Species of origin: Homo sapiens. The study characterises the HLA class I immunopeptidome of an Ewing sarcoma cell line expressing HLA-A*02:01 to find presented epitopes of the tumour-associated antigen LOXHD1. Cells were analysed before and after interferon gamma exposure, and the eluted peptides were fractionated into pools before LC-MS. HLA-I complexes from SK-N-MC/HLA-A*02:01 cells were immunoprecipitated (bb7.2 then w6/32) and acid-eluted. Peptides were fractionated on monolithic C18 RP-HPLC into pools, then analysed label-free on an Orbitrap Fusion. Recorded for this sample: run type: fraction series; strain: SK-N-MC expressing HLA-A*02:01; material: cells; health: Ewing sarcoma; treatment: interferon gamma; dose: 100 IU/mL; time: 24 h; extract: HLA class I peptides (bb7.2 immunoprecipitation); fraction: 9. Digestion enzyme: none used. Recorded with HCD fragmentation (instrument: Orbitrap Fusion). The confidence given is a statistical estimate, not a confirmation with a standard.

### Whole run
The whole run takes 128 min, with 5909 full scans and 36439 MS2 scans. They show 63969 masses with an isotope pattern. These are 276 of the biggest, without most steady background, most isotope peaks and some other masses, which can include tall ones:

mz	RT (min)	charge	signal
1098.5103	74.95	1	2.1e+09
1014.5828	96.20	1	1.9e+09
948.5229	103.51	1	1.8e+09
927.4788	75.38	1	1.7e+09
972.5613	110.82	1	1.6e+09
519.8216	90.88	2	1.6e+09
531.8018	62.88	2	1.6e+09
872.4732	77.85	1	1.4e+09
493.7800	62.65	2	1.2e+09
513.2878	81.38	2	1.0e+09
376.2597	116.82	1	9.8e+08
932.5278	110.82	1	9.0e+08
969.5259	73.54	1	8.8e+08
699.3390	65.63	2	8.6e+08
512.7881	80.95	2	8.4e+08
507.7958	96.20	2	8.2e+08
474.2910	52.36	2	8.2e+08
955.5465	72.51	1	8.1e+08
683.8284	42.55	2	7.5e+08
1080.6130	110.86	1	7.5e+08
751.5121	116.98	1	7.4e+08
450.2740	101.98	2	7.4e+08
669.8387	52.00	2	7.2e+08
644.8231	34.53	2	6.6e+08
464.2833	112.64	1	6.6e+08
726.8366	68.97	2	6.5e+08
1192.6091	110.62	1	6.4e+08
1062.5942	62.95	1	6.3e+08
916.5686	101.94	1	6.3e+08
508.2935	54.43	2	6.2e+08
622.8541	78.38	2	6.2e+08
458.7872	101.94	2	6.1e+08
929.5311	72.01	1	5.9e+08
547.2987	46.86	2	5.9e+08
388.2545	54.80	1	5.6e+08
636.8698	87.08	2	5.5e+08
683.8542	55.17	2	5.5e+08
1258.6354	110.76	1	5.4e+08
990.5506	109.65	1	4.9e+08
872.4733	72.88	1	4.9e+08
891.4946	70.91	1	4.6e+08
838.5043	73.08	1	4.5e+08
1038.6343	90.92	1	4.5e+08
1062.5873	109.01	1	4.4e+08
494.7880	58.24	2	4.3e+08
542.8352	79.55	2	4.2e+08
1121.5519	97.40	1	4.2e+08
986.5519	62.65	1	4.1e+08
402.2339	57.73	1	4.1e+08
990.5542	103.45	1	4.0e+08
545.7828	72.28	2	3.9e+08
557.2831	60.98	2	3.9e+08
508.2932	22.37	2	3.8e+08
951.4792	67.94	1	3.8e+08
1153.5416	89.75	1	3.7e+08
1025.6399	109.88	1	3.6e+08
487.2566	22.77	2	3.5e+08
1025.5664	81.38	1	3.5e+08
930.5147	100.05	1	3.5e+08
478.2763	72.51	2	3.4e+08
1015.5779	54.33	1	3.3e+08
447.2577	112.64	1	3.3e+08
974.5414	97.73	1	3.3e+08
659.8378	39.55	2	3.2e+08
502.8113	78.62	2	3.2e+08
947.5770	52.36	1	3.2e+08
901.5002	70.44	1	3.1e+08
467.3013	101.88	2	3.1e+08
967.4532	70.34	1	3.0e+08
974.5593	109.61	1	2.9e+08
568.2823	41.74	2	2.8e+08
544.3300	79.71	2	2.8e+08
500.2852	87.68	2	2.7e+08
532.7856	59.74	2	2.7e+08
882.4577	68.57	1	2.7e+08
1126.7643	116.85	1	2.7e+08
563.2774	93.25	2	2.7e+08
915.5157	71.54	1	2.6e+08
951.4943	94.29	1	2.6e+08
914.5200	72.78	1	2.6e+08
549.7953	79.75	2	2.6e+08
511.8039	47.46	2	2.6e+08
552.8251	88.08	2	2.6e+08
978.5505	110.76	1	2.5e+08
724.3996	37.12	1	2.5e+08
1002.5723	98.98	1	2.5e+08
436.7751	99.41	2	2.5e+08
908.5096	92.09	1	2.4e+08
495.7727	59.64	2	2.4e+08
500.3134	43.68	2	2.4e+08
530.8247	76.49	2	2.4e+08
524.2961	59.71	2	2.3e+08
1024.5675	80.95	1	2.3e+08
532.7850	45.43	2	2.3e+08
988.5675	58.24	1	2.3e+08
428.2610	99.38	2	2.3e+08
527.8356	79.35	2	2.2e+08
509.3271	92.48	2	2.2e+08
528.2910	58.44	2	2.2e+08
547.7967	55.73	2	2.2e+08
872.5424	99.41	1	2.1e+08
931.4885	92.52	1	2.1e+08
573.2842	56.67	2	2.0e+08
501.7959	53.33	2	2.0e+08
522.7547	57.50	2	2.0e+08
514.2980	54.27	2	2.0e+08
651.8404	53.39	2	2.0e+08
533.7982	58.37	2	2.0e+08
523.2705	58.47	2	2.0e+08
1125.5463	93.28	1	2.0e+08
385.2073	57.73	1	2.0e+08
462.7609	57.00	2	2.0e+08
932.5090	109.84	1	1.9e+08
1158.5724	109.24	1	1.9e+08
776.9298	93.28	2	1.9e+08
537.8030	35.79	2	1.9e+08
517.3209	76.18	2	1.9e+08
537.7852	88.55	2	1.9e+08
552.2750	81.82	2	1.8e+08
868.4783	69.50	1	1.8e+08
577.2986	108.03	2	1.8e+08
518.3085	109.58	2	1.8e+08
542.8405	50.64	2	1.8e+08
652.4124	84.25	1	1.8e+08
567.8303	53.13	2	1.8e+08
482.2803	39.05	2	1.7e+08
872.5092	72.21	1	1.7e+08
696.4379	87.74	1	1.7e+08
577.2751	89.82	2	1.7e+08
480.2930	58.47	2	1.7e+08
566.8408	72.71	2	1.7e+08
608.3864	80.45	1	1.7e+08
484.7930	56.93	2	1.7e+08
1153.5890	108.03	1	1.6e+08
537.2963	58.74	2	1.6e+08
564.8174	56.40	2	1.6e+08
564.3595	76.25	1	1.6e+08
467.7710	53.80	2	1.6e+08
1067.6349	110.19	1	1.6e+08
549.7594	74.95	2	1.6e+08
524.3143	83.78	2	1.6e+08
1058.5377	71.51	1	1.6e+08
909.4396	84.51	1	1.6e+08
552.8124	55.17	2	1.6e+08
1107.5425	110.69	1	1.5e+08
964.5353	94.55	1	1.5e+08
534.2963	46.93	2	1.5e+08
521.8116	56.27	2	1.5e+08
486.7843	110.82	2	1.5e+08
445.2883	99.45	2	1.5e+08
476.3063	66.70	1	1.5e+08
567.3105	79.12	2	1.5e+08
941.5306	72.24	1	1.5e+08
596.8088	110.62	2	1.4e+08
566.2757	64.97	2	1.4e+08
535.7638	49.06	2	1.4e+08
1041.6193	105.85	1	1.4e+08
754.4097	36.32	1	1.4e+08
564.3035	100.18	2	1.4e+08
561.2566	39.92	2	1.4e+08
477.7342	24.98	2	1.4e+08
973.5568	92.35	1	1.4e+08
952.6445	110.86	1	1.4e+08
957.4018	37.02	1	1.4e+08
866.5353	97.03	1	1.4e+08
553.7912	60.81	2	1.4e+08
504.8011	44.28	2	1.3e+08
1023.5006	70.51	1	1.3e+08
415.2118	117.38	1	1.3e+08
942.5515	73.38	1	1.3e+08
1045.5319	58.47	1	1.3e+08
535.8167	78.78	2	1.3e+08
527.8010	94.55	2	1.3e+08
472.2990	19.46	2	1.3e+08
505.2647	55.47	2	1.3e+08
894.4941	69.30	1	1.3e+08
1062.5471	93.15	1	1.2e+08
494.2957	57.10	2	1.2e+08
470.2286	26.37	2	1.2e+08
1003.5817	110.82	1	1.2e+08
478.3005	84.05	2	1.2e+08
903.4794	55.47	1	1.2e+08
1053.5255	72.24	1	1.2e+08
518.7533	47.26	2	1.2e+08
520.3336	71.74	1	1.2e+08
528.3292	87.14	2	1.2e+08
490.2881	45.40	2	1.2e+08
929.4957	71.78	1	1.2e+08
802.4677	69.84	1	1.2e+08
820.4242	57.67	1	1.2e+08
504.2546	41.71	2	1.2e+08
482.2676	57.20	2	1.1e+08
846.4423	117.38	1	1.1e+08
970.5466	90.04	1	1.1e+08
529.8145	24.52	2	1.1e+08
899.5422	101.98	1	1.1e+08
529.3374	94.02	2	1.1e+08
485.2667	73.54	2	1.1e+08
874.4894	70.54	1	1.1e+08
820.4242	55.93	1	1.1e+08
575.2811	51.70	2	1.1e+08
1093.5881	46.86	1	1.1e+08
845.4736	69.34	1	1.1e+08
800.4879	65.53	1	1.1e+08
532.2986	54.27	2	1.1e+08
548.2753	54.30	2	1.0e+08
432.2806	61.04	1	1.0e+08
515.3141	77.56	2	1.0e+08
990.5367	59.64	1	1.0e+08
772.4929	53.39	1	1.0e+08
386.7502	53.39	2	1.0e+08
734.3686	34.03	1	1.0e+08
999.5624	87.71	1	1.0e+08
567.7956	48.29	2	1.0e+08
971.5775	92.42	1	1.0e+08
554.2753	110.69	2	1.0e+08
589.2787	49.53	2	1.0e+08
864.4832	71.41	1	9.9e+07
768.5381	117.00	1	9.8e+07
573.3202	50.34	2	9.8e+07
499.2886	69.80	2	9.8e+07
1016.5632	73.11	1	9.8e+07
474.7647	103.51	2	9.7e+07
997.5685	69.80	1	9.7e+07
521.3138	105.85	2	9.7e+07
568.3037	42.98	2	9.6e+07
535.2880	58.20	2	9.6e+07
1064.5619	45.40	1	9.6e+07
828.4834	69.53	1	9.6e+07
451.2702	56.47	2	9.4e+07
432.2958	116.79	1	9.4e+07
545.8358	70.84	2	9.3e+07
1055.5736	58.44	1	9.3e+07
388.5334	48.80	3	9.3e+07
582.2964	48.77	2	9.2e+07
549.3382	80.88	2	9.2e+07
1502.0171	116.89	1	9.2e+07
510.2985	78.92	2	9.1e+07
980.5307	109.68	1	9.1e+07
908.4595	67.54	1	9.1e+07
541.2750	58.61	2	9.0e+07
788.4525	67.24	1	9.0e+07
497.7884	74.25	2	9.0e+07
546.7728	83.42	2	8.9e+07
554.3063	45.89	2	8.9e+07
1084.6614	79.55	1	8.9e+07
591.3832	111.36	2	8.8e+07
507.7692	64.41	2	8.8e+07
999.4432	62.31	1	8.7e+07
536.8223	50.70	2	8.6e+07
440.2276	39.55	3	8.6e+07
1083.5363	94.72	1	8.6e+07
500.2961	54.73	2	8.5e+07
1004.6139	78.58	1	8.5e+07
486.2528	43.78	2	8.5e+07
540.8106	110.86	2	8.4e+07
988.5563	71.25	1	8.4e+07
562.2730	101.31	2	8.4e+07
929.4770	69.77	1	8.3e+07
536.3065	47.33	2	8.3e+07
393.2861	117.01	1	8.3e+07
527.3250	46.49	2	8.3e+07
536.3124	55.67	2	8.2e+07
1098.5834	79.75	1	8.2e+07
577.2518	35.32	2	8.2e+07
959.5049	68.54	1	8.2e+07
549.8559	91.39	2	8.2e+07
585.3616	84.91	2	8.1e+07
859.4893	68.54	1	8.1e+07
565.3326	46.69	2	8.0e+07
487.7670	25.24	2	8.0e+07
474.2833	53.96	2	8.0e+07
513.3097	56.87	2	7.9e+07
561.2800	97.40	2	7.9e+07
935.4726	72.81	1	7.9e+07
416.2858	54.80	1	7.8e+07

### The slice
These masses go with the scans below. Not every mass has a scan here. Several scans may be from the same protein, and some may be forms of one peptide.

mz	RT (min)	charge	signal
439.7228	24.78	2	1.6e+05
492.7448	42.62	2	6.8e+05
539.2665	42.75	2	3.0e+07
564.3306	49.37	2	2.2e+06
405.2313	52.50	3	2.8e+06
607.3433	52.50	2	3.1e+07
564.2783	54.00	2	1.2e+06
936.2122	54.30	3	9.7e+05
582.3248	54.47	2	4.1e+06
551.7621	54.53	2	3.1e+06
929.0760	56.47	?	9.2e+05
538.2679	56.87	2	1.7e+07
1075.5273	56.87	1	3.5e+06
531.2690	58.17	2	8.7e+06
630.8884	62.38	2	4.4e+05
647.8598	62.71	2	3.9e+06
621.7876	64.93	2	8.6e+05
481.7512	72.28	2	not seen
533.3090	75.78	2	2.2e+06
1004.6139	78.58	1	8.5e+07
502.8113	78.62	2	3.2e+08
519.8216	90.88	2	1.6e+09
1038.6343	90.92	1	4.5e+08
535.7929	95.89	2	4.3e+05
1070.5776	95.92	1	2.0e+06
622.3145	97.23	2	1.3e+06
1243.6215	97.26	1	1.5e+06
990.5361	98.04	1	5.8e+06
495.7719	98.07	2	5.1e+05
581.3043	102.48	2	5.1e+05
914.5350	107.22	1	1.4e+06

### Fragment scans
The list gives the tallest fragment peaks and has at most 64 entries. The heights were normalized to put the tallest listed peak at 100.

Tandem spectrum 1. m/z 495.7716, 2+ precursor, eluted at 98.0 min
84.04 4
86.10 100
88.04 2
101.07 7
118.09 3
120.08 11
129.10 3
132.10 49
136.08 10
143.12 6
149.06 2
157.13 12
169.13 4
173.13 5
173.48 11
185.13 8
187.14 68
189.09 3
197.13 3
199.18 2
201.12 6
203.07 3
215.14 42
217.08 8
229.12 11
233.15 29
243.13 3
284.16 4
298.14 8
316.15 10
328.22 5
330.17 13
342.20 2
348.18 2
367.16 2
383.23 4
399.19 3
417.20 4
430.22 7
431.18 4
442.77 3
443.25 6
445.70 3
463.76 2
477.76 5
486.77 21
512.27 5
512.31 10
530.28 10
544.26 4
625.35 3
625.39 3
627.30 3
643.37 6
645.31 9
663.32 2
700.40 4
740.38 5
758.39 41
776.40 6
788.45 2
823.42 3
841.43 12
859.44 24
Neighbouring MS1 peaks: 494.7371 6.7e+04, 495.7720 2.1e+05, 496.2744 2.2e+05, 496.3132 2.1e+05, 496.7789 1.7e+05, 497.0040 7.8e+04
What each peak is:
m/z 132.10: y1
m/z 233.15: y2
m/z 348.18: y3
m/z 663.32: y6
m/z 776.40: y7
m/z 215.14: b2
m/z 328.22: b3
m/z 443.25: b4
m/z 530.28: b5
m/z 643.37: b6
m/z 758.39: b7
m/z 859.44: b8
m/z 330.17: y3-18
m/z 645.31: y6-18
m/z 197.13: b2-18
m/z 512.27: b5-18
m/z 625.35: b6-18
m/z 740.38: b7-18
m/z 841.43: b8-18
m/z 187.14: a2
m/z 486.77: precursor-18^2
m/z 173.13: int(SL-28)
m/z 189.09: int(DT-28)
m/z 201.12: int(SL)
m/z 203.07: int(DS)
m/z 217.08: int(DT)
m/z 229.12: int(ID)
m/z 298.14: int(IDS-18)
m/z 316.15: int(IDS)
m/z 342.20: int(LID)
m/z 417.20: int(SLDT)
m/z 431.18: int(DSLD)
m/z 86.10: imm L/I
m/z 88.04: imm D
Sequences that fit: {"TLIDSLDTL": "high"}
Protein: ER degradation-enhancing alpha-mannosidase-like protein 3 (EDEM3, Q9BZQ6)

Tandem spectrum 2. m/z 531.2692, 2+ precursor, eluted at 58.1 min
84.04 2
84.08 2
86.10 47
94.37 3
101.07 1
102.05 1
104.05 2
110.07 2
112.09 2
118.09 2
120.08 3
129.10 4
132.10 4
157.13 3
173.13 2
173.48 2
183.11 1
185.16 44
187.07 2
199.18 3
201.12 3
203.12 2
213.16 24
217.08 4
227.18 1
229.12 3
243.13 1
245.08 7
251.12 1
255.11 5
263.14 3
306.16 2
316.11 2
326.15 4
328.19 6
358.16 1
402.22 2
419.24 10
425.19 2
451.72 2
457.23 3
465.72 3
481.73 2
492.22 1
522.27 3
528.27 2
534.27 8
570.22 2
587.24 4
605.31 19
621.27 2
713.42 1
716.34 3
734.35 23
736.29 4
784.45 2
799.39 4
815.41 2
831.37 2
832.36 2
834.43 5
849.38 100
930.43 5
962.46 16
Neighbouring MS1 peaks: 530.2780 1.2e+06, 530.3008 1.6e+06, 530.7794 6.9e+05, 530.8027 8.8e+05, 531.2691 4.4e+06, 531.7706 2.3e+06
What each peak is:
m/z 132.10: y1
m/z 263.14: y2
m/z 419.24: y3
m/z 534.27: y4
m/z 605.31: y5
m/z 734.35: y6
m/z 849.38: y7
m/z 425.19: y7^2
m/z 962.46: y8
m/z 481.73: y8^2
m/z 213.16: b2
m/z 328.19: b3
m/z 457.23: b4
m/z 528.27: b5
m/z 799.39: b7
m/z 930.43: b8
m/z 465.72: b8^2
m/z 402.22: y3-17
m/z 716.34: y6-18
m/z 831.37: y7-18
m/z 832.36: y7-17
m/z 185.16: a2
m/z 522.27: precursor-18^2
m/z 187.07: int(AD)
m/z 201.12: int(LD-28)
m/z 217.08: int(DE-28)
m/z 229.12: int(LD)
m/z 245.08: int(DE)
m/z 316.11: int(DEA)
m/z 358.16: int(LDE)
m/z 84.04: imm E-18
m/z 86.10: imm L/I
m/z 102.05: imm E
m/z 104.05: imm M
m/z 112.09: imm R-17
Sequences that fit: {"VLDEADRML": "medium", "VLDEADRMI": "very low"}
Mass alone cannot separate the I and L versions.
Protein: Probable ATP-dependent RNA helicase DDX5 (DDX5, P17844) (or a close relative)

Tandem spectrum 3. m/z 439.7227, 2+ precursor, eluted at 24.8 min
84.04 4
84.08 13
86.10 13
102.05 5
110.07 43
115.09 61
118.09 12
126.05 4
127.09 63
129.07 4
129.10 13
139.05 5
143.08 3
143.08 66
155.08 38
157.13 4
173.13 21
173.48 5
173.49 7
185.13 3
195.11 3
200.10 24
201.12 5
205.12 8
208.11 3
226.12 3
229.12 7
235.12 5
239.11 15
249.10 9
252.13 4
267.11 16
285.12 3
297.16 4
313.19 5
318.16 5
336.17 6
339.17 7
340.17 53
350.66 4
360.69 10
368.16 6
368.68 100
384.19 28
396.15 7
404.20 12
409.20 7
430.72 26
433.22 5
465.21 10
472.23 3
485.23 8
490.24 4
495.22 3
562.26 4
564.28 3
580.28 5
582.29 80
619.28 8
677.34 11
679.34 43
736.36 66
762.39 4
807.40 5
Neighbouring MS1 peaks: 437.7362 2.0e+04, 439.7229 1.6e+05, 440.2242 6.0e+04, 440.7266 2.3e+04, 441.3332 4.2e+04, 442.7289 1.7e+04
What each peak is:
m/z 118.09: y1
m/z 384.19: y3
m/z 485.23: y4
m/z 582.29: y5
m/z 679.34: y6
m/z 340.17: y6^2
m/z 736.36: y7
m/z 368.68: y7^2
m/z 807.40: y8
m/z 404.20: y8^2
m/z 143.08: b2
m/z 200.10: b3
m/z 297.16: b4
m/z 229.12: y2-18
m/z 564.28: y5-18
m/z 115.09: a2
m/z 430.72: precursor-18^2
m/z 127.09: int(GP-28)
m/z 129.07: int(AG)
m/z 155.08: int(GP)
m/z 195.11: int(PP)
m/z 226.12: int(AGP)
m/z 239.11: int(TH)
m/z 249.10: int(HE-18)
m/z 252.13: int(GPP)
m/z 267.11: int(HE)
m/z 318.16: int(PTH-18)
m/z 336.17: int(PTH)
m/z 368.16: int(THE)
m/z 433.22: int(PPTH)
m/z 465.21: int(PTHE)
m/z 562.26: int(PPTHE)
m/z 84.04: imm E-18
m/z 102.05: imm E
m/z 110.07: imm H
Sequences that fit: {"AAGPPTHEV": "high"}
Protein: Non-receptor tyrosine-protein kinase TYK2 (TYK2, P29597)

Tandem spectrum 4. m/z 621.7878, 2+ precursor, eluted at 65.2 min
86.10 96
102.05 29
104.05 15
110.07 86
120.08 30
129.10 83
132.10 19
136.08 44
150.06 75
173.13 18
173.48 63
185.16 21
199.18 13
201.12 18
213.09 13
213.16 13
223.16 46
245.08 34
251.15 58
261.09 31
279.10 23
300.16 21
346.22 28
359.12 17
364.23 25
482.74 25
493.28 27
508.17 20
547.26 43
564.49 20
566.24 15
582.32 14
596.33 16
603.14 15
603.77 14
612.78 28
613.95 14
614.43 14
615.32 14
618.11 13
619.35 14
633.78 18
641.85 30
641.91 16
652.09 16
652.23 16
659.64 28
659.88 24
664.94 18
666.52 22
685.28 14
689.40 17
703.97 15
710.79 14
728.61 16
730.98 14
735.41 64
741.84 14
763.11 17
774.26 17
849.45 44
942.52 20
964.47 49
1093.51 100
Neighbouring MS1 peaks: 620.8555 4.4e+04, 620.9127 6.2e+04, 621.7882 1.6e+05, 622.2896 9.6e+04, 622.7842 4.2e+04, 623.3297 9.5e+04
What each peak is:
m/z 150.06: y1
m/z 279.10: y2
m/z 508.17: y4
m/z 251.15: b2
m/z 364.23: b3
m/z 493.28: b4
m/z 735.41: b6
m/z 849.45: b7
m/z 964.47: b8
m/z 482.74: b8^2
m/z 1093.51: b9
m/z 547.26: b9^2
m/z 261.09: y2-18
m/z 346.22: b3-18
m/z 223.16: a2
m/z 612.78: precursor-18^2
m/z 245.08: int(DE)
m/z 359.12: int(NDE)
m/z 86.10: imm L/I
m/z 102.05: imm E
m/z 104.05: imm M
m/z 110.07: imm H
Sequences that fit: {"HLIEEINDEM": "high"}
Protein: Protein mono-ADP-ribosyltransferase PARP14 (PARP14, Q460N5)

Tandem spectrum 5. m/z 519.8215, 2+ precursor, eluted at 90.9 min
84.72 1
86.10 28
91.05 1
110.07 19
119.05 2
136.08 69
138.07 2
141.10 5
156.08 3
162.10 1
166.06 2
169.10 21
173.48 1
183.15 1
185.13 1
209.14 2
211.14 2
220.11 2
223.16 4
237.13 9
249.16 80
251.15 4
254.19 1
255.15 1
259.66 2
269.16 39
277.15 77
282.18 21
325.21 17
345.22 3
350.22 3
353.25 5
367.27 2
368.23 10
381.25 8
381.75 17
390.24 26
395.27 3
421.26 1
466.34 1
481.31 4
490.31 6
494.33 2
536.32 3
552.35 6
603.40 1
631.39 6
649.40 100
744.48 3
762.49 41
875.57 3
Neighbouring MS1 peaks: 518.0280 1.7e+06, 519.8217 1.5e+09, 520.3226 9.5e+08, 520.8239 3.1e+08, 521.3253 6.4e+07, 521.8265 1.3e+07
What each peak is:
m/z 269.16: y2
m/z 368.23: y3
m/z 481.31: y4
m/z 552.35: y5
m/z 649.40: y6
m/z 325.21: y6^2
m/z 762.49: y7
m/z 381.75: y7^2
m/z 875.57: y8
m/z 277.15: b2
m/z 390.24: b3
m/z 251.15: y2-18
m/z 350.22: y3-18
m/z 249.16: a2
m/z 141.10: int(PA-28)
m/z 169.10: int(PA)
m/z 183.15: int(LP-28)
m/z 185.13: int(AI)
m/z 209.14: int(VH-28)
m/z 211.14: int(LP)
m/z 237.13: int(VH)
m/z 282.18: int(LPA)
m/z 381.25: int(PAIV)
m/z 395.27: int(LLPA)
m/z 421.26: int(AIVH)
m/z 86.10: imm L/I
m/z 110.07: imm H
m/z 136.08: imm Y
Sequences that fit: {"YLLPAIVHI": "high"}
Protein: Probable ATP-dependent RNA helicase DDX5 (DDX5, P17844) (or a close relative)

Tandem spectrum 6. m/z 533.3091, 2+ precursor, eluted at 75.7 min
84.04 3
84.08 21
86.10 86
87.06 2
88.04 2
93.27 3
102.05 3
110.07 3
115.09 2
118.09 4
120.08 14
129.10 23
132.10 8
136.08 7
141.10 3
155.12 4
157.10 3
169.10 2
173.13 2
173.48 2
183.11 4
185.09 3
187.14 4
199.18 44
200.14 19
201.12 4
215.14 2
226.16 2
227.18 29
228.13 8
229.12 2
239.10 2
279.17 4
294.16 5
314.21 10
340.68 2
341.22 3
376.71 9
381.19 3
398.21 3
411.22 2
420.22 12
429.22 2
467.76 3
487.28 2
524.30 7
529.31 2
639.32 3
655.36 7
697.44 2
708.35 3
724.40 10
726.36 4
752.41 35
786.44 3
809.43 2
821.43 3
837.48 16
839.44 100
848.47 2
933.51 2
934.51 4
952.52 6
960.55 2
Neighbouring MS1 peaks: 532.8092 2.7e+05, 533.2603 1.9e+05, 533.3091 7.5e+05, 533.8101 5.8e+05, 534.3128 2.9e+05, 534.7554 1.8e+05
What each peak is:
m/z 132.10: y1
m/z 279.17: y2
m/z 655.36: y5
m/z 752.41: y6
m/z 376.71: y6^2
m/z 839.44: y7
m/z 420.22: y7^2
m/z 952.52: y8
m/z 227.18: b2
m/z 314.21: b3
m/z 934.51: b8
m/z 467.76: b8^2
m/z 821.43: y7-18
m/z 411.22: y7-18^2
m/z 199.18: a2
m/z 524.30: precursor-18^2
m/z 157.10: int(SP-28)
m/z 173.13: int(IS-28)
m/z 183.11: int(IS-18)
m/z 185.09: int(SP)
m/z 201.12: int(IS)
m/z 398.21: int(SPGR)
m/z 86.10: imm L/I
m/z 120.08: imm F
m/z 136.08: imm Y
Sequences that fit: {"IISPGRYFL": "fairly high"}
Protein: Protein mono-ADP-ribosyltransferase PARP14 (PARP14, Q460N5)

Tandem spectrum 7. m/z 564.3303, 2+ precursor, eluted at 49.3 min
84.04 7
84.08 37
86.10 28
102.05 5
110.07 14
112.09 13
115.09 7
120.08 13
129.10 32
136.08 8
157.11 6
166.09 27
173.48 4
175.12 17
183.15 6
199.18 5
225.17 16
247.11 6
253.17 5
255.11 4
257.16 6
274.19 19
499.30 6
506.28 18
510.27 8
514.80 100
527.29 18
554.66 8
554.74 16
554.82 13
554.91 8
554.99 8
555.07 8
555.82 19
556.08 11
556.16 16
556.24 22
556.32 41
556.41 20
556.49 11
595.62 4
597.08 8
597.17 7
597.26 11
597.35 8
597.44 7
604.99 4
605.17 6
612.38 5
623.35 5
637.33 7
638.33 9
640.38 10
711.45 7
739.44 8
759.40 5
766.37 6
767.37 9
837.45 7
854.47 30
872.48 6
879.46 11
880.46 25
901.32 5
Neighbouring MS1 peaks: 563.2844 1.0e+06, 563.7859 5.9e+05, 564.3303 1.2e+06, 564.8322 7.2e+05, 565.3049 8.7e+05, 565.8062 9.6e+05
What each peak is:
m/z 274.19: y2
m/z 527.29: b4
m/z 640.38: b5
m/z 739.44: b6
m/z 854.47: b7
m/z 257.16: y2-17
m/z 253.17: b2-17
m/z 510.27: b4-17
m/z 623.35: b5-17
m/z 837.45: b7-17
m/z 499.30: a4
m/z 612.38: a5
m/z 711.45: a6
m/z 555.82: precursor-17^2
m/z 84.04: imm E-18
m/z 86.10: imm L/I
m/z 102.05: imm E
m/z 112.09: imm R-17
Sequences that fit: {"RLQELVDRV": "high"}
Protein: Activating signal cointegrator 1 complex subunit 1 (ASCC1, Q8N9N2)

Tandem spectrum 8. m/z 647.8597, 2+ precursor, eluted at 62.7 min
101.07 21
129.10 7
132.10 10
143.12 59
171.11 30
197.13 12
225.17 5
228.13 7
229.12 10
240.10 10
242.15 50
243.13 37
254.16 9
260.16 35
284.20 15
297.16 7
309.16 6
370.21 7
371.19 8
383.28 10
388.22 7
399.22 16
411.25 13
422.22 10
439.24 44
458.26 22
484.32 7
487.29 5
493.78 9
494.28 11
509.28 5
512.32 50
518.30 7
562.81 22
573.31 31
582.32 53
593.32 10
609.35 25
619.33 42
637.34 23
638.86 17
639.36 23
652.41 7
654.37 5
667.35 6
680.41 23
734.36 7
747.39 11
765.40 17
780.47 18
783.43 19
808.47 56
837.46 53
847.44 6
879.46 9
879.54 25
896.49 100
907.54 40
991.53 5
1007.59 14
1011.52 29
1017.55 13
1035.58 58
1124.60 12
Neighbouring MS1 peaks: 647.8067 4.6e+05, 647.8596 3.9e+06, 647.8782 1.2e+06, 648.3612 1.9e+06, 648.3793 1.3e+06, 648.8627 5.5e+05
What each peak is:
m/z 132.10: y1
m/z 260.16: y2
m/z 458.26: y4
m/z 896.49: y8
m/z 1011.52: y9
m/z 1124.60: y10
m/z 562.81: y10^2
m/z 171.11: b2
m/z 284.20: b3
m/z 399.22: b4
m/z 837.46: b8
m/z 242.15: y2-18
m/z 243.13: y2-17
m/z 879.46: y8-17
m/z 1017.55: b10-18
m/z 509.28: b10-18^2
m/z 573.31: b11-18^2
m/z 143.12: a2
m/z 638.86: precursor-18^2
m/z 229.12: int(ID)
m/z 254.16: int(PR)
m/z 439.24: int(PRAN)
m/z 637.34: int(PRANPT)
m/z 101.07: imm Q
m/z 639.36: precursor-18^2 isotope
Sequences that fit: {"GIIDPRANPTQL": "high"}
Protein: Alpha-globin transcription factor CP2 (TFCP2, Q12800)
Apparently also in the isolation window: RLLEPAQVQQL [z=2] - b3 383.28, y3 388.22, y4 487.29, b4 512.32, b6 680.41, b7 808.47, b8 907.54

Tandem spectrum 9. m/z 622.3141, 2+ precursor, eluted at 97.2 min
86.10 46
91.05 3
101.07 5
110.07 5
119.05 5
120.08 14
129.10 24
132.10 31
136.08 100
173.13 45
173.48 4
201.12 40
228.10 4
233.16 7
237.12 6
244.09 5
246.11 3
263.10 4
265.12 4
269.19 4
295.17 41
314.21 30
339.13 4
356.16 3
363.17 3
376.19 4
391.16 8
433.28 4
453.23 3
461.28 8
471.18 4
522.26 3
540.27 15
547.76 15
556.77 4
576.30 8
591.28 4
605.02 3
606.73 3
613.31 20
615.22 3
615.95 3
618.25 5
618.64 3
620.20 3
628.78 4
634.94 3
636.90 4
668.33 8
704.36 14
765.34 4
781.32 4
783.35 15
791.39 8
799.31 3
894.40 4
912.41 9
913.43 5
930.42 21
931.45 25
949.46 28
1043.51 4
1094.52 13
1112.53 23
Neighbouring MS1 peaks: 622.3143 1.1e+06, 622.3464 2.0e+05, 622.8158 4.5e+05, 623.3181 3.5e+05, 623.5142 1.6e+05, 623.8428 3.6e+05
What each peak is:
m/z 132.10: y1
m/z 295.17: y2
m/z 453.23: y4
m/z 540.27: y5
m/z 668.33: y6
m/z 783.35: y7
m/z 930.42: y8
m/z 1043.51: y9
m/z 201.12: b2
m/z 314.21: b3
m/z 461.28: b4
m/z 576.30: b5
m/z 704.36: b6
m/z 791.39: b7
m/z 949.46: b9
m/z 1112.53: b10
m/z 522.26: y5-18
m/z 765.34: y7-18
m/z 912.41: y8-18
m/z 931.45: b9-18
m/z 1094.52: b10-18
m/z 173.13: a2
m/z 433.28: a4
m/z 613.31: precursor-18^2
m/z 228.10: int(SGT-18)
m/z 237.12: int(TY-28)
m/z 244.09: int(DQ)
m/z 246.11: int(SGT)
m/z 263.10: int(FD)
m/z 265.12: int(TY)
m/z 376.19: int(IFD)
m/z 391.16: int(FDQ)
m/z 86.10: imm L/I
m/z 101.07: imm Q
m/z 120.08: imm F
m/z 136.08: imm Y
Sequences that fit: {"SLIFDQSGTYL": "high"}
Protein: Pre-mRNA-processing factor 19 (PRPF19, Q9UMS4)

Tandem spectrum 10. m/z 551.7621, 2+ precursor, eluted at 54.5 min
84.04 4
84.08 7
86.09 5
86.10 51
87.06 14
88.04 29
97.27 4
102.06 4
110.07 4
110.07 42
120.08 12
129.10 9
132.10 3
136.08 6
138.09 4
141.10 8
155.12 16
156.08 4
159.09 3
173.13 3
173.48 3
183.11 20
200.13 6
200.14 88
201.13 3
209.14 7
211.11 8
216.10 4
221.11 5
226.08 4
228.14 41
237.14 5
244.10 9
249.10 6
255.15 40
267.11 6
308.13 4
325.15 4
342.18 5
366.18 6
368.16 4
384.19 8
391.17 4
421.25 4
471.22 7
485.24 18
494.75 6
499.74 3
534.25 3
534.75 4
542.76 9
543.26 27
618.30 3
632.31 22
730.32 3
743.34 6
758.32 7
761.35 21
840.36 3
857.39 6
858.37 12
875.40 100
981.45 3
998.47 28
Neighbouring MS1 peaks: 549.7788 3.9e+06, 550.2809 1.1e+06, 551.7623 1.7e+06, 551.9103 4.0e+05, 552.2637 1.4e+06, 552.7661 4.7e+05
What each peak is:
m/z 255.15: y2
m/z 384.19: y3
m/z 485.24: y4
m/z 632.31: y5
m/z 761.35: y6
m/z 875.40: y7
m/z 494.75: y8^2
m/z 228.14: b2
m/z 342.18: b3
m/z 471.22: b4
m/z 618.30: b5
m/z 237.14: y2-18
m/z 366.18: y3-18
m/z 743.34: y6-18
m/z 857.39: y7-18
m/z 858.37: y7-17
m/z 211.11: b2-17
m/z 325.15: b3-17
m/z 87.06: a1
m/z 200.14: a2
m/z 542.76: precursor-18^2
m/z 543.26: precursor-17^2
m/z 216.10: int(NE-28)
m/z 226.08: int(NE-18)
m/z 244.10: int(NE)
m/z 249.10: int(EH-18)
m/z 267.11: int(EH)
m/z 368.16: int(TEH)
m/z 391.17: int(NEF)
m/z 84.04: imm E-18
m/z 86.10: imm L/I
m/z 102.06: imm E
m/z 110.07: imm H
m/z 120.08: imm F
Sequences that fit: {"NLNEFTEHV": "high"}
Protein: Zinc fingers and homeoboxes protein 2 (ZHX2, Q9Y6X8)

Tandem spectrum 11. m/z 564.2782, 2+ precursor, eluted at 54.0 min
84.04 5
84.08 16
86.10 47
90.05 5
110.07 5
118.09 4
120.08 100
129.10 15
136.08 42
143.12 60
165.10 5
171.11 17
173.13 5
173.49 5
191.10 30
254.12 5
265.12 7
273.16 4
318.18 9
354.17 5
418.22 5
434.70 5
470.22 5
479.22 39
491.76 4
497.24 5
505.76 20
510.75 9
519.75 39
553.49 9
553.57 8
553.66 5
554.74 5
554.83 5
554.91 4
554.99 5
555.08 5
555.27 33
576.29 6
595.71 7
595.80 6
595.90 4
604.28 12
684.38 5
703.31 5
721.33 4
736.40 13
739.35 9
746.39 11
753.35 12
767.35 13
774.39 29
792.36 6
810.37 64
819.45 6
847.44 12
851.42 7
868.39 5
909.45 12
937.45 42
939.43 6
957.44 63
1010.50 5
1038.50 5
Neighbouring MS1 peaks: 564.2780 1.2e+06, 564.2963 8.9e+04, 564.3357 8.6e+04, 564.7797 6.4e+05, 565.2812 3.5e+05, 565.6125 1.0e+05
What each peak is:
m/z 90.05: y1
m/z 191.10: y2
m/z 354.17: y3
m/z 753.35: y7
m/z 810.37: y8
m/z 957.44: y9
m/z 479.22: y9^2
m/z 171.11: b2
m/z 318.18: b3
m/z 774.39: b8
m/z 937.45: b9
m/z 1038.50: b10
m/z 519.75: b10^2
m/z 792.36: y8-18
m/z 939.43: y9-18
m/z 470.22: y9-18^2
m/z 510.75: b10-18^2
m/z 143.12: a2
m/z 746.39: a8
m/z 909.45: a9
m/z 1010.50: a10
m/z 555.27: precursor-18^2
m/z 265.12: int(YT)
m/z 418.22: int(FGGR)
m/z 84.04: imm E-18
m/z 86.10: imm L/I
m/z 120.08: imm F
m/z 136.08: imm Y
Sequences that fit: {"GLFGGRGEYTA": "high"}
Protein: E3 ubiquitin-protein ligase MYCBP2 (MYCBP2, O75592)

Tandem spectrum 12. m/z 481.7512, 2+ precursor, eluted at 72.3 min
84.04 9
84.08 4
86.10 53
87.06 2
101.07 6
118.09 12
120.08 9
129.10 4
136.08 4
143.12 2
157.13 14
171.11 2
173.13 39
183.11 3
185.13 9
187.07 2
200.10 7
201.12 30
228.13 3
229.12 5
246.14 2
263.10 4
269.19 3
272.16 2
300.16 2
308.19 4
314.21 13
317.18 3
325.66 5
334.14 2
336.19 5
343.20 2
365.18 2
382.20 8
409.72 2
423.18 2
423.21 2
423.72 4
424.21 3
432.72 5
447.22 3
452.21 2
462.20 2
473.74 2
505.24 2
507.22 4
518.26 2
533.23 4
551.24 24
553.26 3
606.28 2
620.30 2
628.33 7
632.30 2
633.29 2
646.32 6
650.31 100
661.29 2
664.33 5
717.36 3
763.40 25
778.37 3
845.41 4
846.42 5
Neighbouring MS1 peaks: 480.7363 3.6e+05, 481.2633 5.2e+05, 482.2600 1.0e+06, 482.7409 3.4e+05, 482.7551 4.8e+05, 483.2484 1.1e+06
What each peak is:
m/z 118.09: y1
m/z 246.14: y2
m/z 317.18: y3
m/z 778.37: y7
m/z 185.13: b2
m/z 447.22: b4
m/z 518.26: b5
m/z 646.32: b6
m/z 717.36: b7
m/z 845.41: b8
m/z 228.13: y2-18
m/z 229.12: y2-17
m/z 300.16: y3-17
m/z 157.13: a2
m/z 334.14: int(FDA)
m/z 462.20: int(FDAQ)
m/z 84.04: imm Q-17
m/z 86.10: imm L/I
m/z 101.07: imm Q
m/z 120.08: imm F
Sequences that fit: {"ALFDAQAQV": "high"}
Protein: Non-receptor tyrosine-protein kinase TYK2 (TYK2, P29597)

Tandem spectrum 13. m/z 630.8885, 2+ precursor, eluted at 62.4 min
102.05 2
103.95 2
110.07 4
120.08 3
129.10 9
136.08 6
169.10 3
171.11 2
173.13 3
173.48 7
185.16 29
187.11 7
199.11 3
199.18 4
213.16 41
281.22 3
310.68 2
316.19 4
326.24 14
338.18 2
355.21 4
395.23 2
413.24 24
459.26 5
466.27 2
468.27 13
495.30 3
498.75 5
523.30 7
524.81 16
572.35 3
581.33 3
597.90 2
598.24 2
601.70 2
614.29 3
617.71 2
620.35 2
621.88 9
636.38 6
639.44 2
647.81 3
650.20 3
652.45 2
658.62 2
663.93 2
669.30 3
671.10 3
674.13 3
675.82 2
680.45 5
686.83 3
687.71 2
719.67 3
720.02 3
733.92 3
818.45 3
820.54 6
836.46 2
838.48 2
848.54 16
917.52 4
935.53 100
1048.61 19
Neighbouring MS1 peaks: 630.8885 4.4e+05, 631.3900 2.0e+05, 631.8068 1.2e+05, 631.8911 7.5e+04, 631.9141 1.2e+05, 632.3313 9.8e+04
What each peak is:
m/z 316.19: y3
m/z 413.24: y4
m/z 581.33: y6
m/z 838.48: y8
m/z 935.53: y9
m/z 468.27: y9^2
m/z 1048.61: y10
m/z 524.81: y10^2
m/z 213.16: b2
m/z 326.24: b3
m/z 680.45: b6
m/z 848.54: b8
m/z 572.35: b11^2
m/z 395.23: y4-18
m/z 466.27: y5-18
m/z 917.52: y9-18
m/z 459.26: y9-18^2
m/z 185.16: a2
m/z 652.45: a6
m/z 820.54: a8
m/z 621.88: precursor-18^2
m/z 169.10: int(PA)
m/z 171.11: int(PT-28)
m/z 199.11: int(PT)
m/z 355.21: int(PTR)
m/z 523.30: int(PTRPA)
m/z 620.35: int(PTRPAP)
Sequences that fit: {"VLLPTRPAPPTV": "high"}
Protein: UPF0449 protein C19orf25 (C19orf25, Q9UFG5)

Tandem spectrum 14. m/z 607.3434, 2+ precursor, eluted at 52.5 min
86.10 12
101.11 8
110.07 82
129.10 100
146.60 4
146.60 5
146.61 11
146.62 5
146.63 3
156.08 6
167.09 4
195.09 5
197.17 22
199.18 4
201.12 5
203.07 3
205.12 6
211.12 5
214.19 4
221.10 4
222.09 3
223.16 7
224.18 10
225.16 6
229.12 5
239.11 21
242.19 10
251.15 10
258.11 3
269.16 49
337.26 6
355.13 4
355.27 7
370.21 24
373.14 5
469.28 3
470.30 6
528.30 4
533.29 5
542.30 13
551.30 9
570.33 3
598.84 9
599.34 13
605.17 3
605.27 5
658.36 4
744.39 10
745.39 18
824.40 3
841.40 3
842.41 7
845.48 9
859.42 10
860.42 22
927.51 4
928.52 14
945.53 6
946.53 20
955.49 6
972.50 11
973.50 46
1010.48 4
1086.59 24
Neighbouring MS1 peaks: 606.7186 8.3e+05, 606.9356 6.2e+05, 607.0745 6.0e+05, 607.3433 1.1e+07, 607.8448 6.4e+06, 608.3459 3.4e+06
What each peak is:
m/z 269.16: y2
m/z 370.21: y3
m/z 469.28: y4
m/z 570.33: y5
m/z 744.39: y7
m/z 859.42: y8
m/z 972.50: y9
m/z 242.19: b2
m/z 355.27: b3
m/z 470.30: b4
m/z 945.53: b9
m/z 251.15: y2-18
m/z 841.40: y8-18
m/z 224.18: b2-18
m/z 225.16: b2-17
m/z 337.26: b3-18
m/z 927.51: b9-18
m/z 101.11: a1
m/z 214.19: a2
m/z 86.10: imm L/I
m/z 110.07: imm H
Sequences that fit: {"KLLDSSTVTHL": "high"}
Protein: Proteasome subunit alpha type-6 (PSMA6, P60900)

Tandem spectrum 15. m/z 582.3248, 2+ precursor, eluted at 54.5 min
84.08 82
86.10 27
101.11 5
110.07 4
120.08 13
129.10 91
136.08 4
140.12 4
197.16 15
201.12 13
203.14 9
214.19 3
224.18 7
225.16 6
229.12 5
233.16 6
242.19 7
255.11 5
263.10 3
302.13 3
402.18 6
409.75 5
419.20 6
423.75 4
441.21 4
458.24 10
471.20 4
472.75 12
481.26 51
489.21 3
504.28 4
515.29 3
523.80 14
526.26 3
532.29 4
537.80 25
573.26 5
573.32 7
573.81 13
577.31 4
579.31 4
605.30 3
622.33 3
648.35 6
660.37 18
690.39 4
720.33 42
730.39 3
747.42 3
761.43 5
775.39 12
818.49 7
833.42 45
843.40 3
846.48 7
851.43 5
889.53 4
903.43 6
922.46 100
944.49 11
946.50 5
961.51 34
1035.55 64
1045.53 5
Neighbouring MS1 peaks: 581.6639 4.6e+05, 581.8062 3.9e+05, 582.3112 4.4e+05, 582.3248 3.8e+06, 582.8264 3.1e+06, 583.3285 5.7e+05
What each peak is:
m/z 203.14: y2
m/z 775.39: y7
m/z 922.46: y8
m/z 1035.55: y9
m/z 242.19: b2
m/z 504.28: b4
m/z 747.42: b6
m/z 846.48: b7
m/z 423.75: b7^2
m/z 961.51: b8
m/z 481.26: b8^2
m/z 537.80: b9^2
m/z 224.18: b2-18
m/z 225.16: b2-17
m/z 730.39: b6-17
m/z 944.49: b8-17
m/z 472.75: b8-17^2
m/z 101.11: a1
m/z 214.19: a2
m/z 818.49: a7
m/z 573.32: precursor-18^2
m/z 573.81: precursor-17^2
m/z 201.12: int(DL-28)
m/z 229.12: int(DL)
m/z 263.10: int(FD)
m/z 302.13: int(SVD)
m/z 419.20: int(FDR)
m/z 458.24: int(DRSV)
m/z 532.29: int(LFDR)
m/z 84.08: imm K-17
m/z 86.10: imm L/I
m/z 120.08: imm F
Sequences that fit: {"KLFDRSVDLA": "high"}
Protein: Protein lin-37 homolog (LIN37, Q96GY3)

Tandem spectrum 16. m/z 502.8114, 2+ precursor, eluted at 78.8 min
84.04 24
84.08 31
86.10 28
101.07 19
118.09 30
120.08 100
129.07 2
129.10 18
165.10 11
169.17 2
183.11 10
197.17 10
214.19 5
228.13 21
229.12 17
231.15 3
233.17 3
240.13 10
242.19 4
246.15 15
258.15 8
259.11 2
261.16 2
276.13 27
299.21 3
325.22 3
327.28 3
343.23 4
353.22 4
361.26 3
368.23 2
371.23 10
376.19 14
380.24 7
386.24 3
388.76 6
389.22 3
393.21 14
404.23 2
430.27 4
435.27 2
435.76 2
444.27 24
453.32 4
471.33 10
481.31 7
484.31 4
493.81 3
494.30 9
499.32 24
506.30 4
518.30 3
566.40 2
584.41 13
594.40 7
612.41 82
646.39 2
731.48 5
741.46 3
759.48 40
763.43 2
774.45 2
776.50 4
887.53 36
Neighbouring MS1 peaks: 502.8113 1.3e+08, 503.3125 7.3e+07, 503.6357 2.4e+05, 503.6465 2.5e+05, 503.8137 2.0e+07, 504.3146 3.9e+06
What each peak is:
m/z 118.09: y1
m/z 246.15: y2
m/z 393.21: y3
m/z 506.30: y4
m/z 763.43: y7
m/z 242.19: b2
m/z 299.21: b3
m/z 386.24: b4
m/z 499.32: b5
m/z 612.41: b6
m/z 759.48: b7
m/z 380.24: b7^2
m/z 887.53: b8
m/z 444.27: b8^2
m/z 228.13: y2-18
m/z 229.12: y2-17
m/z 376.19: y3-17
m/z 368.23: b4-18
m/z 481.31: b5-18
m/z 594.40: b6-18
m/z 741.46: b7-18
m/z 435.27: b8-18^2
m/z 435.76: b8-17^2
m/z 214.19: a2
m/z 471.33: a5
m/z 584.41: a6
m/z 731.48: a7
m/z 493.81: precursor-18^2
m/z 494.30: precursor-17^2
m/z 233.17: int(IF-28)
m/z 240.13: int(IGS-18)
m/z 258.15: int(IGS)
m/z 261.16: int(IF)
m/z 276.13: int(FQ)
m/z 371.23: int(IGSI)
m/z 389.22: int(IFQ)
m/z 84.04: imm Q-17
m/z 84.08: imm K-17
m/z 86.10: imm L/I
m/z 101.07: imm Q
m/z 120.08: imm F
Sequences that fit: {"KIGSIIFQV": "high"}
Protein: Protein mono-ADP-ribosyltransferase PARP14 (PARP14, Q460N5)

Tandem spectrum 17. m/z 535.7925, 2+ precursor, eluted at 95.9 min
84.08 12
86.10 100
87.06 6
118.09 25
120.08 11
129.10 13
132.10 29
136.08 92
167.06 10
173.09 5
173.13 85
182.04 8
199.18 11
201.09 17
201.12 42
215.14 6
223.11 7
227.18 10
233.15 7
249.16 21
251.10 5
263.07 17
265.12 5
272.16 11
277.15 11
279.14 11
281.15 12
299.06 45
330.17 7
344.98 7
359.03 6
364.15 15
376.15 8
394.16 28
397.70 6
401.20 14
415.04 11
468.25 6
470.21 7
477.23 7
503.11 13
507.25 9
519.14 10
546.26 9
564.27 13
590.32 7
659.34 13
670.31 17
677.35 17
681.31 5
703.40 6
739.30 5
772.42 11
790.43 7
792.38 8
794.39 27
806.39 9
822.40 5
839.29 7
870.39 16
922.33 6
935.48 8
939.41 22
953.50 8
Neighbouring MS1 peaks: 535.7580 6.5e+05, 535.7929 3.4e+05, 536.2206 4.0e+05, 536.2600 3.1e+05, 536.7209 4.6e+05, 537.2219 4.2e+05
What each peak is:
m/z 118.09: y1
m/z 281.15: y2
m/z 227.18: b2
m/z 590.32: b5
m/z 703.40: b6
m/z 790.43: b7
m/z 953.50: b8
m/z 772.42: b7-18
m/z 935.48: b8-18
m/z 199.18: a2
m/z 364.15: int(AEY)
m/z 477.23: int(IAEY)
m/z 86.10: imm L/I
m/z 136.08: imm Y
Sequences that fit: {"IIAEYLSYV": "high"}
Protein: NEDD8 ultimate buster 1 (NUB1, Q9Y5A7)

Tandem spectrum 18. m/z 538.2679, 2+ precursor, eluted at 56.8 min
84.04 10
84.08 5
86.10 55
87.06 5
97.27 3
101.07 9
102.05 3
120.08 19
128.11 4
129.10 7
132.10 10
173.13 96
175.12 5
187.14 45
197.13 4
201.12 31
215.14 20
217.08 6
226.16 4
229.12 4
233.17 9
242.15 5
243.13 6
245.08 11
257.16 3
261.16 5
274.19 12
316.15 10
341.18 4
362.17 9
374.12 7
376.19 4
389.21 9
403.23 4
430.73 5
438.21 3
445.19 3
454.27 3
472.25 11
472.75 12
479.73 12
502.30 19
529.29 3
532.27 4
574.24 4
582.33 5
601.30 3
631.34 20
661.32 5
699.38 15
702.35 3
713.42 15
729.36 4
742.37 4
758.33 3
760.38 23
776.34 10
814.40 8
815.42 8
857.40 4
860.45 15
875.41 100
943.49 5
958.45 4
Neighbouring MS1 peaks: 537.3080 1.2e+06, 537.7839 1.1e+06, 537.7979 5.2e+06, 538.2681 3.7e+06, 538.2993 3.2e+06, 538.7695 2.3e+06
What each peak is:
m/z 274.19: y2
m/z 389.21: y3
m/z 502.30: y4
m/z 631.34: y5
m/z 760.38: y6
m/z 875.41: y7
m/z 438.21: y7^2
m/z 201.12: b2
m/z 316.15: b3
m/z 445.19: b4
m/z 574.24: b5
m/z 958.45: b8
m/z 479.73: b8^2
m/z 257.16: y2-17
m/z 742.37: y6-18
m/z 857.40: y7-18
m/z 173.13: a2
m/z 215.14: int(EL-28)
m/z 217.08: int(DE-28)
m/z 229.12: int(LD)
m/z 243.13: int(EL)
m/z 245.08: int(DE)
m/z 374.12: int(DEE)
m/z 84.04: imm E-18
m/z 86.10: imm L/I
m/z 102.05: imm E
Sequences that fit: {"SLDEELDRV": "high"}
Protein: Stomatin-like protein 2, mitochondrial (STOML2, Q9UJZ1)

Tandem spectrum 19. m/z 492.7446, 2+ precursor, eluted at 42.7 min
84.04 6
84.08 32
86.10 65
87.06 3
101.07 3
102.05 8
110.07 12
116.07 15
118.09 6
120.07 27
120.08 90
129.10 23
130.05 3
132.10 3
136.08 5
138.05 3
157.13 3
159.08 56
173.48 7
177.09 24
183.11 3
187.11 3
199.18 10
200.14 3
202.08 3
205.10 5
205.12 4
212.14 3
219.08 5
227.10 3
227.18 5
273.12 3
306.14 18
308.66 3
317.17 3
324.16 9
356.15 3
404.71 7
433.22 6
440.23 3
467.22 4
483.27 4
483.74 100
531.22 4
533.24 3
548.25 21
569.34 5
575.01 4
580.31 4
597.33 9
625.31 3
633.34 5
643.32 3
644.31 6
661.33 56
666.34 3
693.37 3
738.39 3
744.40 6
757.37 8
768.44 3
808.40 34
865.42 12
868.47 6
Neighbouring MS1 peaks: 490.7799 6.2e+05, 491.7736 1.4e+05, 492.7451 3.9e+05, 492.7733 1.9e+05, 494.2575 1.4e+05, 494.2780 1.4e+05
What each peak is:
m/z 120.07: y1
m/z 177.09: y2
m/z 324.16: y3
m/z 548.25: b5
m/z 661.33: b6
m/z 808.40: b7
m/z 404.71: b7^2
m/z 865.42: b8
m/z 433.22: b8^2
m/z 102.05: y1-18
m/z 159.08: y2-18
m/z 306.14: y3-18
m/z 212.14: b2-64
m/z 531.22: b5-17
m/z 597.33: b6-64
m/z 643.32: b6-18
m/z 644.31: b6-17
m/z 744.40: b7-64
m/z 633.34: a6
m/z 483.74: precursor-18^2
m/z 202.08: int(SN)
m/z 205.10: int(FG)
m/z 219.08: int(M(ox)A)
m/z 273.12: int(ASN)
m/z 84.08: imm K-17
m/z 86.10: imm L/I
m/z 87.06: imm N
m/z 120.08: imm F
Sequences that fit: {"KM(ox)ASNIFGT": "high"}
Protein: Jupiter microtubule associated homolog 1 (JPT1, Q9UK76)

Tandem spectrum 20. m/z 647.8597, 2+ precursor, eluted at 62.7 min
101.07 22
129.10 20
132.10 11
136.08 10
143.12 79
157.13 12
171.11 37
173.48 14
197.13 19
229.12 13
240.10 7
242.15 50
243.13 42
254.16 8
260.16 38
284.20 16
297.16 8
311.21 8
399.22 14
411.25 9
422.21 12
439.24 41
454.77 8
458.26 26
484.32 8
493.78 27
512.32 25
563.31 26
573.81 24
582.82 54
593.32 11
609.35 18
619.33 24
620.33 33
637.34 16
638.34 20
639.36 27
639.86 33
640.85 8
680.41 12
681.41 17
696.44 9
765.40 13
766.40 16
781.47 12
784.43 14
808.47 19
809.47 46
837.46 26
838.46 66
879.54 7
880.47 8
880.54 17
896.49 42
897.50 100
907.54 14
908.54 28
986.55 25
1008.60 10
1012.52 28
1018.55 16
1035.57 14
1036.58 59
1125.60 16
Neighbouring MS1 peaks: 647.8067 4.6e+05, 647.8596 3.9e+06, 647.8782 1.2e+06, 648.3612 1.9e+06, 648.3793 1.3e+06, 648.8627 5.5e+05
The same precursor as scan 8 and at about the same time. Shared peaks include scan 8's b2, b3, b4, b8, y1, y2, y4 and y8.
What each peak is:
m/z 132.10: y1
m/z 260.16: y2
m/z 458.26: y4
m/z 896.49: y8
m/z 171.11: b2
m/z 284.20: b3
m/z 399.22: b4
m/z 837.46: b8
m/z 242.15: y2-18
m/z 243.13: y2-17
m/z 143.12: a2
m/z 439.24: int(PRAN)
m/z 637.34: int(PRANPT)
m/z 101.07: imm Q
Sequences that fit: {"GIIDPRANPTQL": "high"}
Protein: Alpha-globin transcription factor CP2 (TFCP2, Q12800)
Apparently also in the isolation window: RLLEPAQVQQL [z=2] - b4 512.32, b6 680.41, b7 808.47, b8 907.54

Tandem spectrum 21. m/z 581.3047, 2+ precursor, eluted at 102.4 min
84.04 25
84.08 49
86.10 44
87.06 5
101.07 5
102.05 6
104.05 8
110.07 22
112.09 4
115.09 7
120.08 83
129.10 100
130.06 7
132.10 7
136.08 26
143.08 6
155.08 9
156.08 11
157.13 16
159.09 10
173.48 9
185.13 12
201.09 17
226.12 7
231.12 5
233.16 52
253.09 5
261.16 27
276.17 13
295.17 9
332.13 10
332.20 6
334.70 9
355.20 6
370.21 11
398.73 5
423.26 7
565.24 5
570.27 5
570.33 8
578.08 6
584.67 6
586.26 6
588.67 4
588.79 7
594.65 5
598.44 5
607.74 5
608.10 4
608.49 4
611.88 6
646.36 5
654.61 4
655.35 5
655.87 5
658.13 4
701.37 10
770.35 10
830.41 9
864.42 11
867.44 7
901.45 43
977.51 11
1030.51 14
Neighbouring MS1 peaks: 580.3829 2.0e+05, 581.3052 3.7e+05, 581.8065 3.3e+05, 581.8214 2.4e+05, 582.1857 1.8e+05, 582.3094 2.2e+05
What each peak is:
m/z 132.10: y1
m/z 295.17: y2
m/z 423.26: y3
m/z 570.33: y4
m/z 701.37: y5
m/z 830.41: y6
m/z 901.45: y7
m/z 261.16: b2
m/z 332.20: b3
m/z 867.44: b7
m/z 1030.51: b8
m/z 233.16: a2
m/z 157.13: int(LA-28)
m/z 185.13: int(LA)
m/z 201.09: int(AE)
m/z 276.17: int(FK)
m/z 332.13: int(AEM)
m/z 570.27: int(MFKY)
m/z 84.04: imm E-18
m/z 84.08: imm K-17
m/z 86.10: imm L/I
m/z 102.05: imm E
m/z 104.05: imm M
m/z 120.08: imm F
m/z 136.08: imm Y
Sequences that fit: {"FLAEMFKYL": "high"}
Protein: ER degradation-enhancing alpha-mannosidase-like protein 3 (EDEM3, Q9BZQ6)

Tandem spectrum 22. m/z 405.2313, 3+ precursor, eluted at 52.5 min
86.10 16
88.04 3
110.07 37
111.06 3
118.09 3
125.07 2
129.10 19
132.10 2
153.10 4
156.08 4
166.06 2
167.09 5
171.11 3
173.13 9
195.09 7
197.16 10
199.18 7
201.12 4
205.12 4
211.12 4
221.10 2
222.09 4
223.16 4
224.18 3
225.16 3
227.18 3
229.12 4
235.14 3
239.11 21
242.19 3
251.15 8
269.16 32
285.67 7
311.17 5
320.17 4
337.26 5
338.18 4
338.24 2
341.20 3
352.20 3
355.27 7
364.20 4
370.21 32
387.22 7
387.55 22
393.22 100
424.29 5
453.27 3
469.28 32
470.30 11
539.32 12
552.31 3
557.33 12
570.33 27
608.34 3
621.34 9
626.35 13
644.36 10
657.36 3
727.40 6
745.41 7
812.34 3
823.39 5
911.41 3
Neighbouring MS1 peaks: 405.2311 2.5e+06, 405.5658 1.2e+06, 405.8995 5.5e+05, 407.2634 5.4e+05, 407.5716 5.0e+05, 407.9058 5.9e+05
Same neutral mass as scan 14, at another charge and at about the same time. Recurring here: scan 14's b2, b3, b4, y2, y3, y4 and y5.
What each peak is:
m/z 132.10: y1
m/z 269.16: y2
m/z 370.21: y3
m/z 469.28: y4
m/z 235.14: y4^2
m/z 570.33: y5
m/z 285.67: y5^2
m/z 657.36: y6
m/z 242.19: b2
m/z 355.27: b3
m/z 470.30: b4
m/z 557.33: b5
m/z 644.36: b6
m/z 745.41: b7
m/z 251.15: y2-18
m/z 352.20: y3-18
m/z 552.31: y5-18
m/z 320.17: y6-18^2
m/z 224.18: b2-18
m/z 225.16: b2-17
m/z 337.26: b3-18
m/z 338.24: b3-17
m/z 453.27: b4-17
m/z 539.32: b5-18
m/z 626.35: b6-18
m/z 727.40: b7-18
m/z 364.20: b7-18^2
m/z 173.13: int(TV-28)
m/z 199.18: int(LL-28)
m/z 201.12: int(TV)
m/z 211.12: int(TH-28)
m/z 221.10: int(TH-18)
m/z 227.18: int(LL)
m/z 229.12: int(LD)
m/z 239.11: int(TH)
m/z 338.18: int(VTH)
m/z 86.10: imm L/I
m/z 88.04: imm D
m/z 110.07: imm H
Sequences that fit: {"KLLDSSTVTHL": "high"}
Protein: Proteasome subunit alpha type-6 (PSMA6, P60900)

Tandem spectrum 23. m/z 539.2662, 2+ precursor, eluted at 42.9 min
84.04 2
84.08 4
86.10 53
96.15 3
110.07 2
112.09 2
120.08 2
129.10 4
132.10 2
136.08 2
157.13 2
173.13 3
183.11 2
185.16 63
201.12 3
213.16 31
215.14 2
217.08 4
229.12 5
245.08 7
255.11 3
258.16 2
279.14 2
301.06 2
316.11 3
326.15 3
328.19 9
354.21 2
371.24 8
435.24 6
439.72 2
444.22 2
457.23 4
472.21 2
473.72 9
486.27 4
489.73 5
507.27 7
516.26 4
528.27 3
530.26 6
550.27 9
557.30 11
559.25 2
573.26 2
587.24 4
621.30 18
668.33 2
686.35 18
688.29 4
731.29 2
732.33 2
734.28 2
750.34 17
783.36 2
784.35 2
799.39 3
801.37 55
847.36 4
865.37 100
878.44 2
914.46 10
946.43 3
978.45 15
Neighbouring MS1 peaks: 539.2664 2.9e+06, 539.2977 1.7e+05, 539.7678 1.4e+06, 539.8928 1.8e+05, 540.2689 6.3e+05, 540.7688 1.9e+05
What each peak is:
m/z 132.10: y1
m/z 279.14: y2
m/z 435.24: y3
m/z 550.27: y4
m/z 621.30: y5
m/z 750.34: y6
m/z 865.37: y7
m/z 978.45: y8
m/z 489.73: y8^2
m/z 213.16: b2
m/z 328.19: b3
m/z 457.23: b4
m/z 528.27: b5
m/z 799.39: b7
m/z 946.43: b8
m/z 473.72: b8^2
m/z 215.14: y2-64
m/z 371.24: y3-64
m/z 486.27: y4-64
m/z 557.30: y5-64
m/z 686.35: y6-64
m/z 732.33: y6-18
m/z 801.37: y7-64
m/z 847.36: y7-18
m/z 914.46: y8-64
m/z 185.16: a2
m/z 507.27: precursor-64^2
m/z 530.26: precursor-18^2
m/z 201.12: int(LD-28)
m/z 217.08: int(DE-28)
m/z 229.12: int(LD)
m/z 245.08: int(DE)
m/z 316.11: int(DEA)
m/z 472.21: int(EADR)
m/z 84.04: imm E-18
m/z 86.10: imm L/I
m/z 112.09: imm R-17
Sequences that fit: {"VLDEADRM(ox)L": "medium", "VLDEADRM(ox)I": "very low"}
Mass alone cannot separate the I and L versions.
Protein: Probable ATP-dependent RNA helicase DDX5 (DDX5, P17844) (or a close relative)

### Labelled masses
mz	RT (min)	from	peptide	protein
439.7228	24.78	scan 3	AAGPPTHEV	TYK2
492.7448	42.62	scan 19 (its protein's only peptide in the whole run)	KM(ox)ASNIFGT	JPT1 (rests on one peptide)
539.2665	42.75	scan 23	VLDEADRM(ox)L (I or L uncertain)	DDX5 (or a close relative)
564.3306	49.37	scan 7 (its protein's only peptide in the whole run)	RLQELVDRV	ASCC1 (rests on one peptide)
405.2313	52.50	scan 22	KLLDSSTVTHL	PSMA6
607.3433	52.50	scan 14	KLLDSSTVTHL	PSMA6
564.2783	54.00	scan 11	GLFGGRGEYTA	MYCBP2
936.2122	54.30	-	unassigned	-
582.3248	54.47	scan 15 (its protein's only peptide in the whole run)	KLFDRSVDLA	LIN37 (rests on one peptide)
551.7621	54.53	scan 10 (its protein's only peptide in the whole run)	NLNEFTEHV	ZHX2 (rests on one peptide)
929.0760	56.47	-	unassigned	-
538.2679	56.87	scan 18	SLDEELDRV	STOML2
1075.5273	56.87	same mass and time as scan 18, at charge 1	SLDEELDRV	STOML2
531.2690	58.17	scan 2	VLDEADRML (I or L uncertain)	DDX5 (or a close relative)
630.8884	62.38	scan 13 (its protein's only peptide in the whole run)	VLLPTRPAPPTV	C19orf25 (rests on one peptide)
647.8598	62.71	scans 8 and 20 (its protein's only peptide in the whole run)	GIIDPRANPTQL	TFCP2 (rests on one peptide)
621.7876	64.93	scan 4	HLIEEINDEM	PARP14
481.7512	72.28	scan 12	ALFDAQAQV	TYK2
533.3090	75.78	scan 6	IISPGRYFL	PARP14
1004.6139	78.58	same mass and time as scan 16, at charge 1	KIGSIIFQV	PARP14
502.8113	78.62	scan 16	KIGSIIFQV	PARP14
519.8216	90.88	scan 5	YLLPAIVHI	DDX5 (or a close relative)
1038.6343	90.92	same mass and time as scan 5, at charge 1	YLLPAIVHI	DDX5 (or a close relative)
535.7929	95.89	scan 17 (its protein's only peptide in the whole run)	IIAEYLSYV	NUB1 (rests on one peptide)
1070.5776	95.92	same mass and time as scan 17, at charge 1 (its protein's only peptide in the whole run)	IIAEYLSYV	NUB1 (rests on one peptide)
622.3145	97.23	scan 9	SLIFDQSGTYL	PRPF19
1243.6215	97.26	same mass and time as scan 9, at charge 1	SLIFDQSGTYL	PRPF19
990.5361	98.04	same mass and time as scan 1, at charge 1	TLIDSLDTL	EDEM3
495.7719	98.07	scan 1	TLIDSLDTL	EDEM3
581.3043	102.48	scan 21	FLAEMFKYL	EDEM3
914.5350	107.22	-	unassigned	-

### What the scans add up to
- Scans 1 and 21: 2 peptides of ER degradation-enhancing alpha-mannosidase-like protein 3 (EDEM3, Q9BZQ6). These scans cover residues 106-114 and 462-470 of its 932 residues.
- Scans 2, 5 and 23: 2 peptides of Probable ATP-dependent RNA helicase DDX5 (DDX5, P17844). These scans cover residues 148-156 and 246-254 of its 614 residues. Each could also come from a close relative.
- Scans 3 and 12: 2 peptides of Non-receptor tyrosine-protein kinase TYK2 (TYK2, P29597). These scans cover residues 75-83 and 308-316 of its 1187 residues.
- Scans 4, 6 and 16: 3 peptides of Protein mono-ADP-ribosyltransferase PARP14 (PARP14, Q460N5). These scans cover residues 339-348, 472-480 and 1223-1231 of its 1801 residues.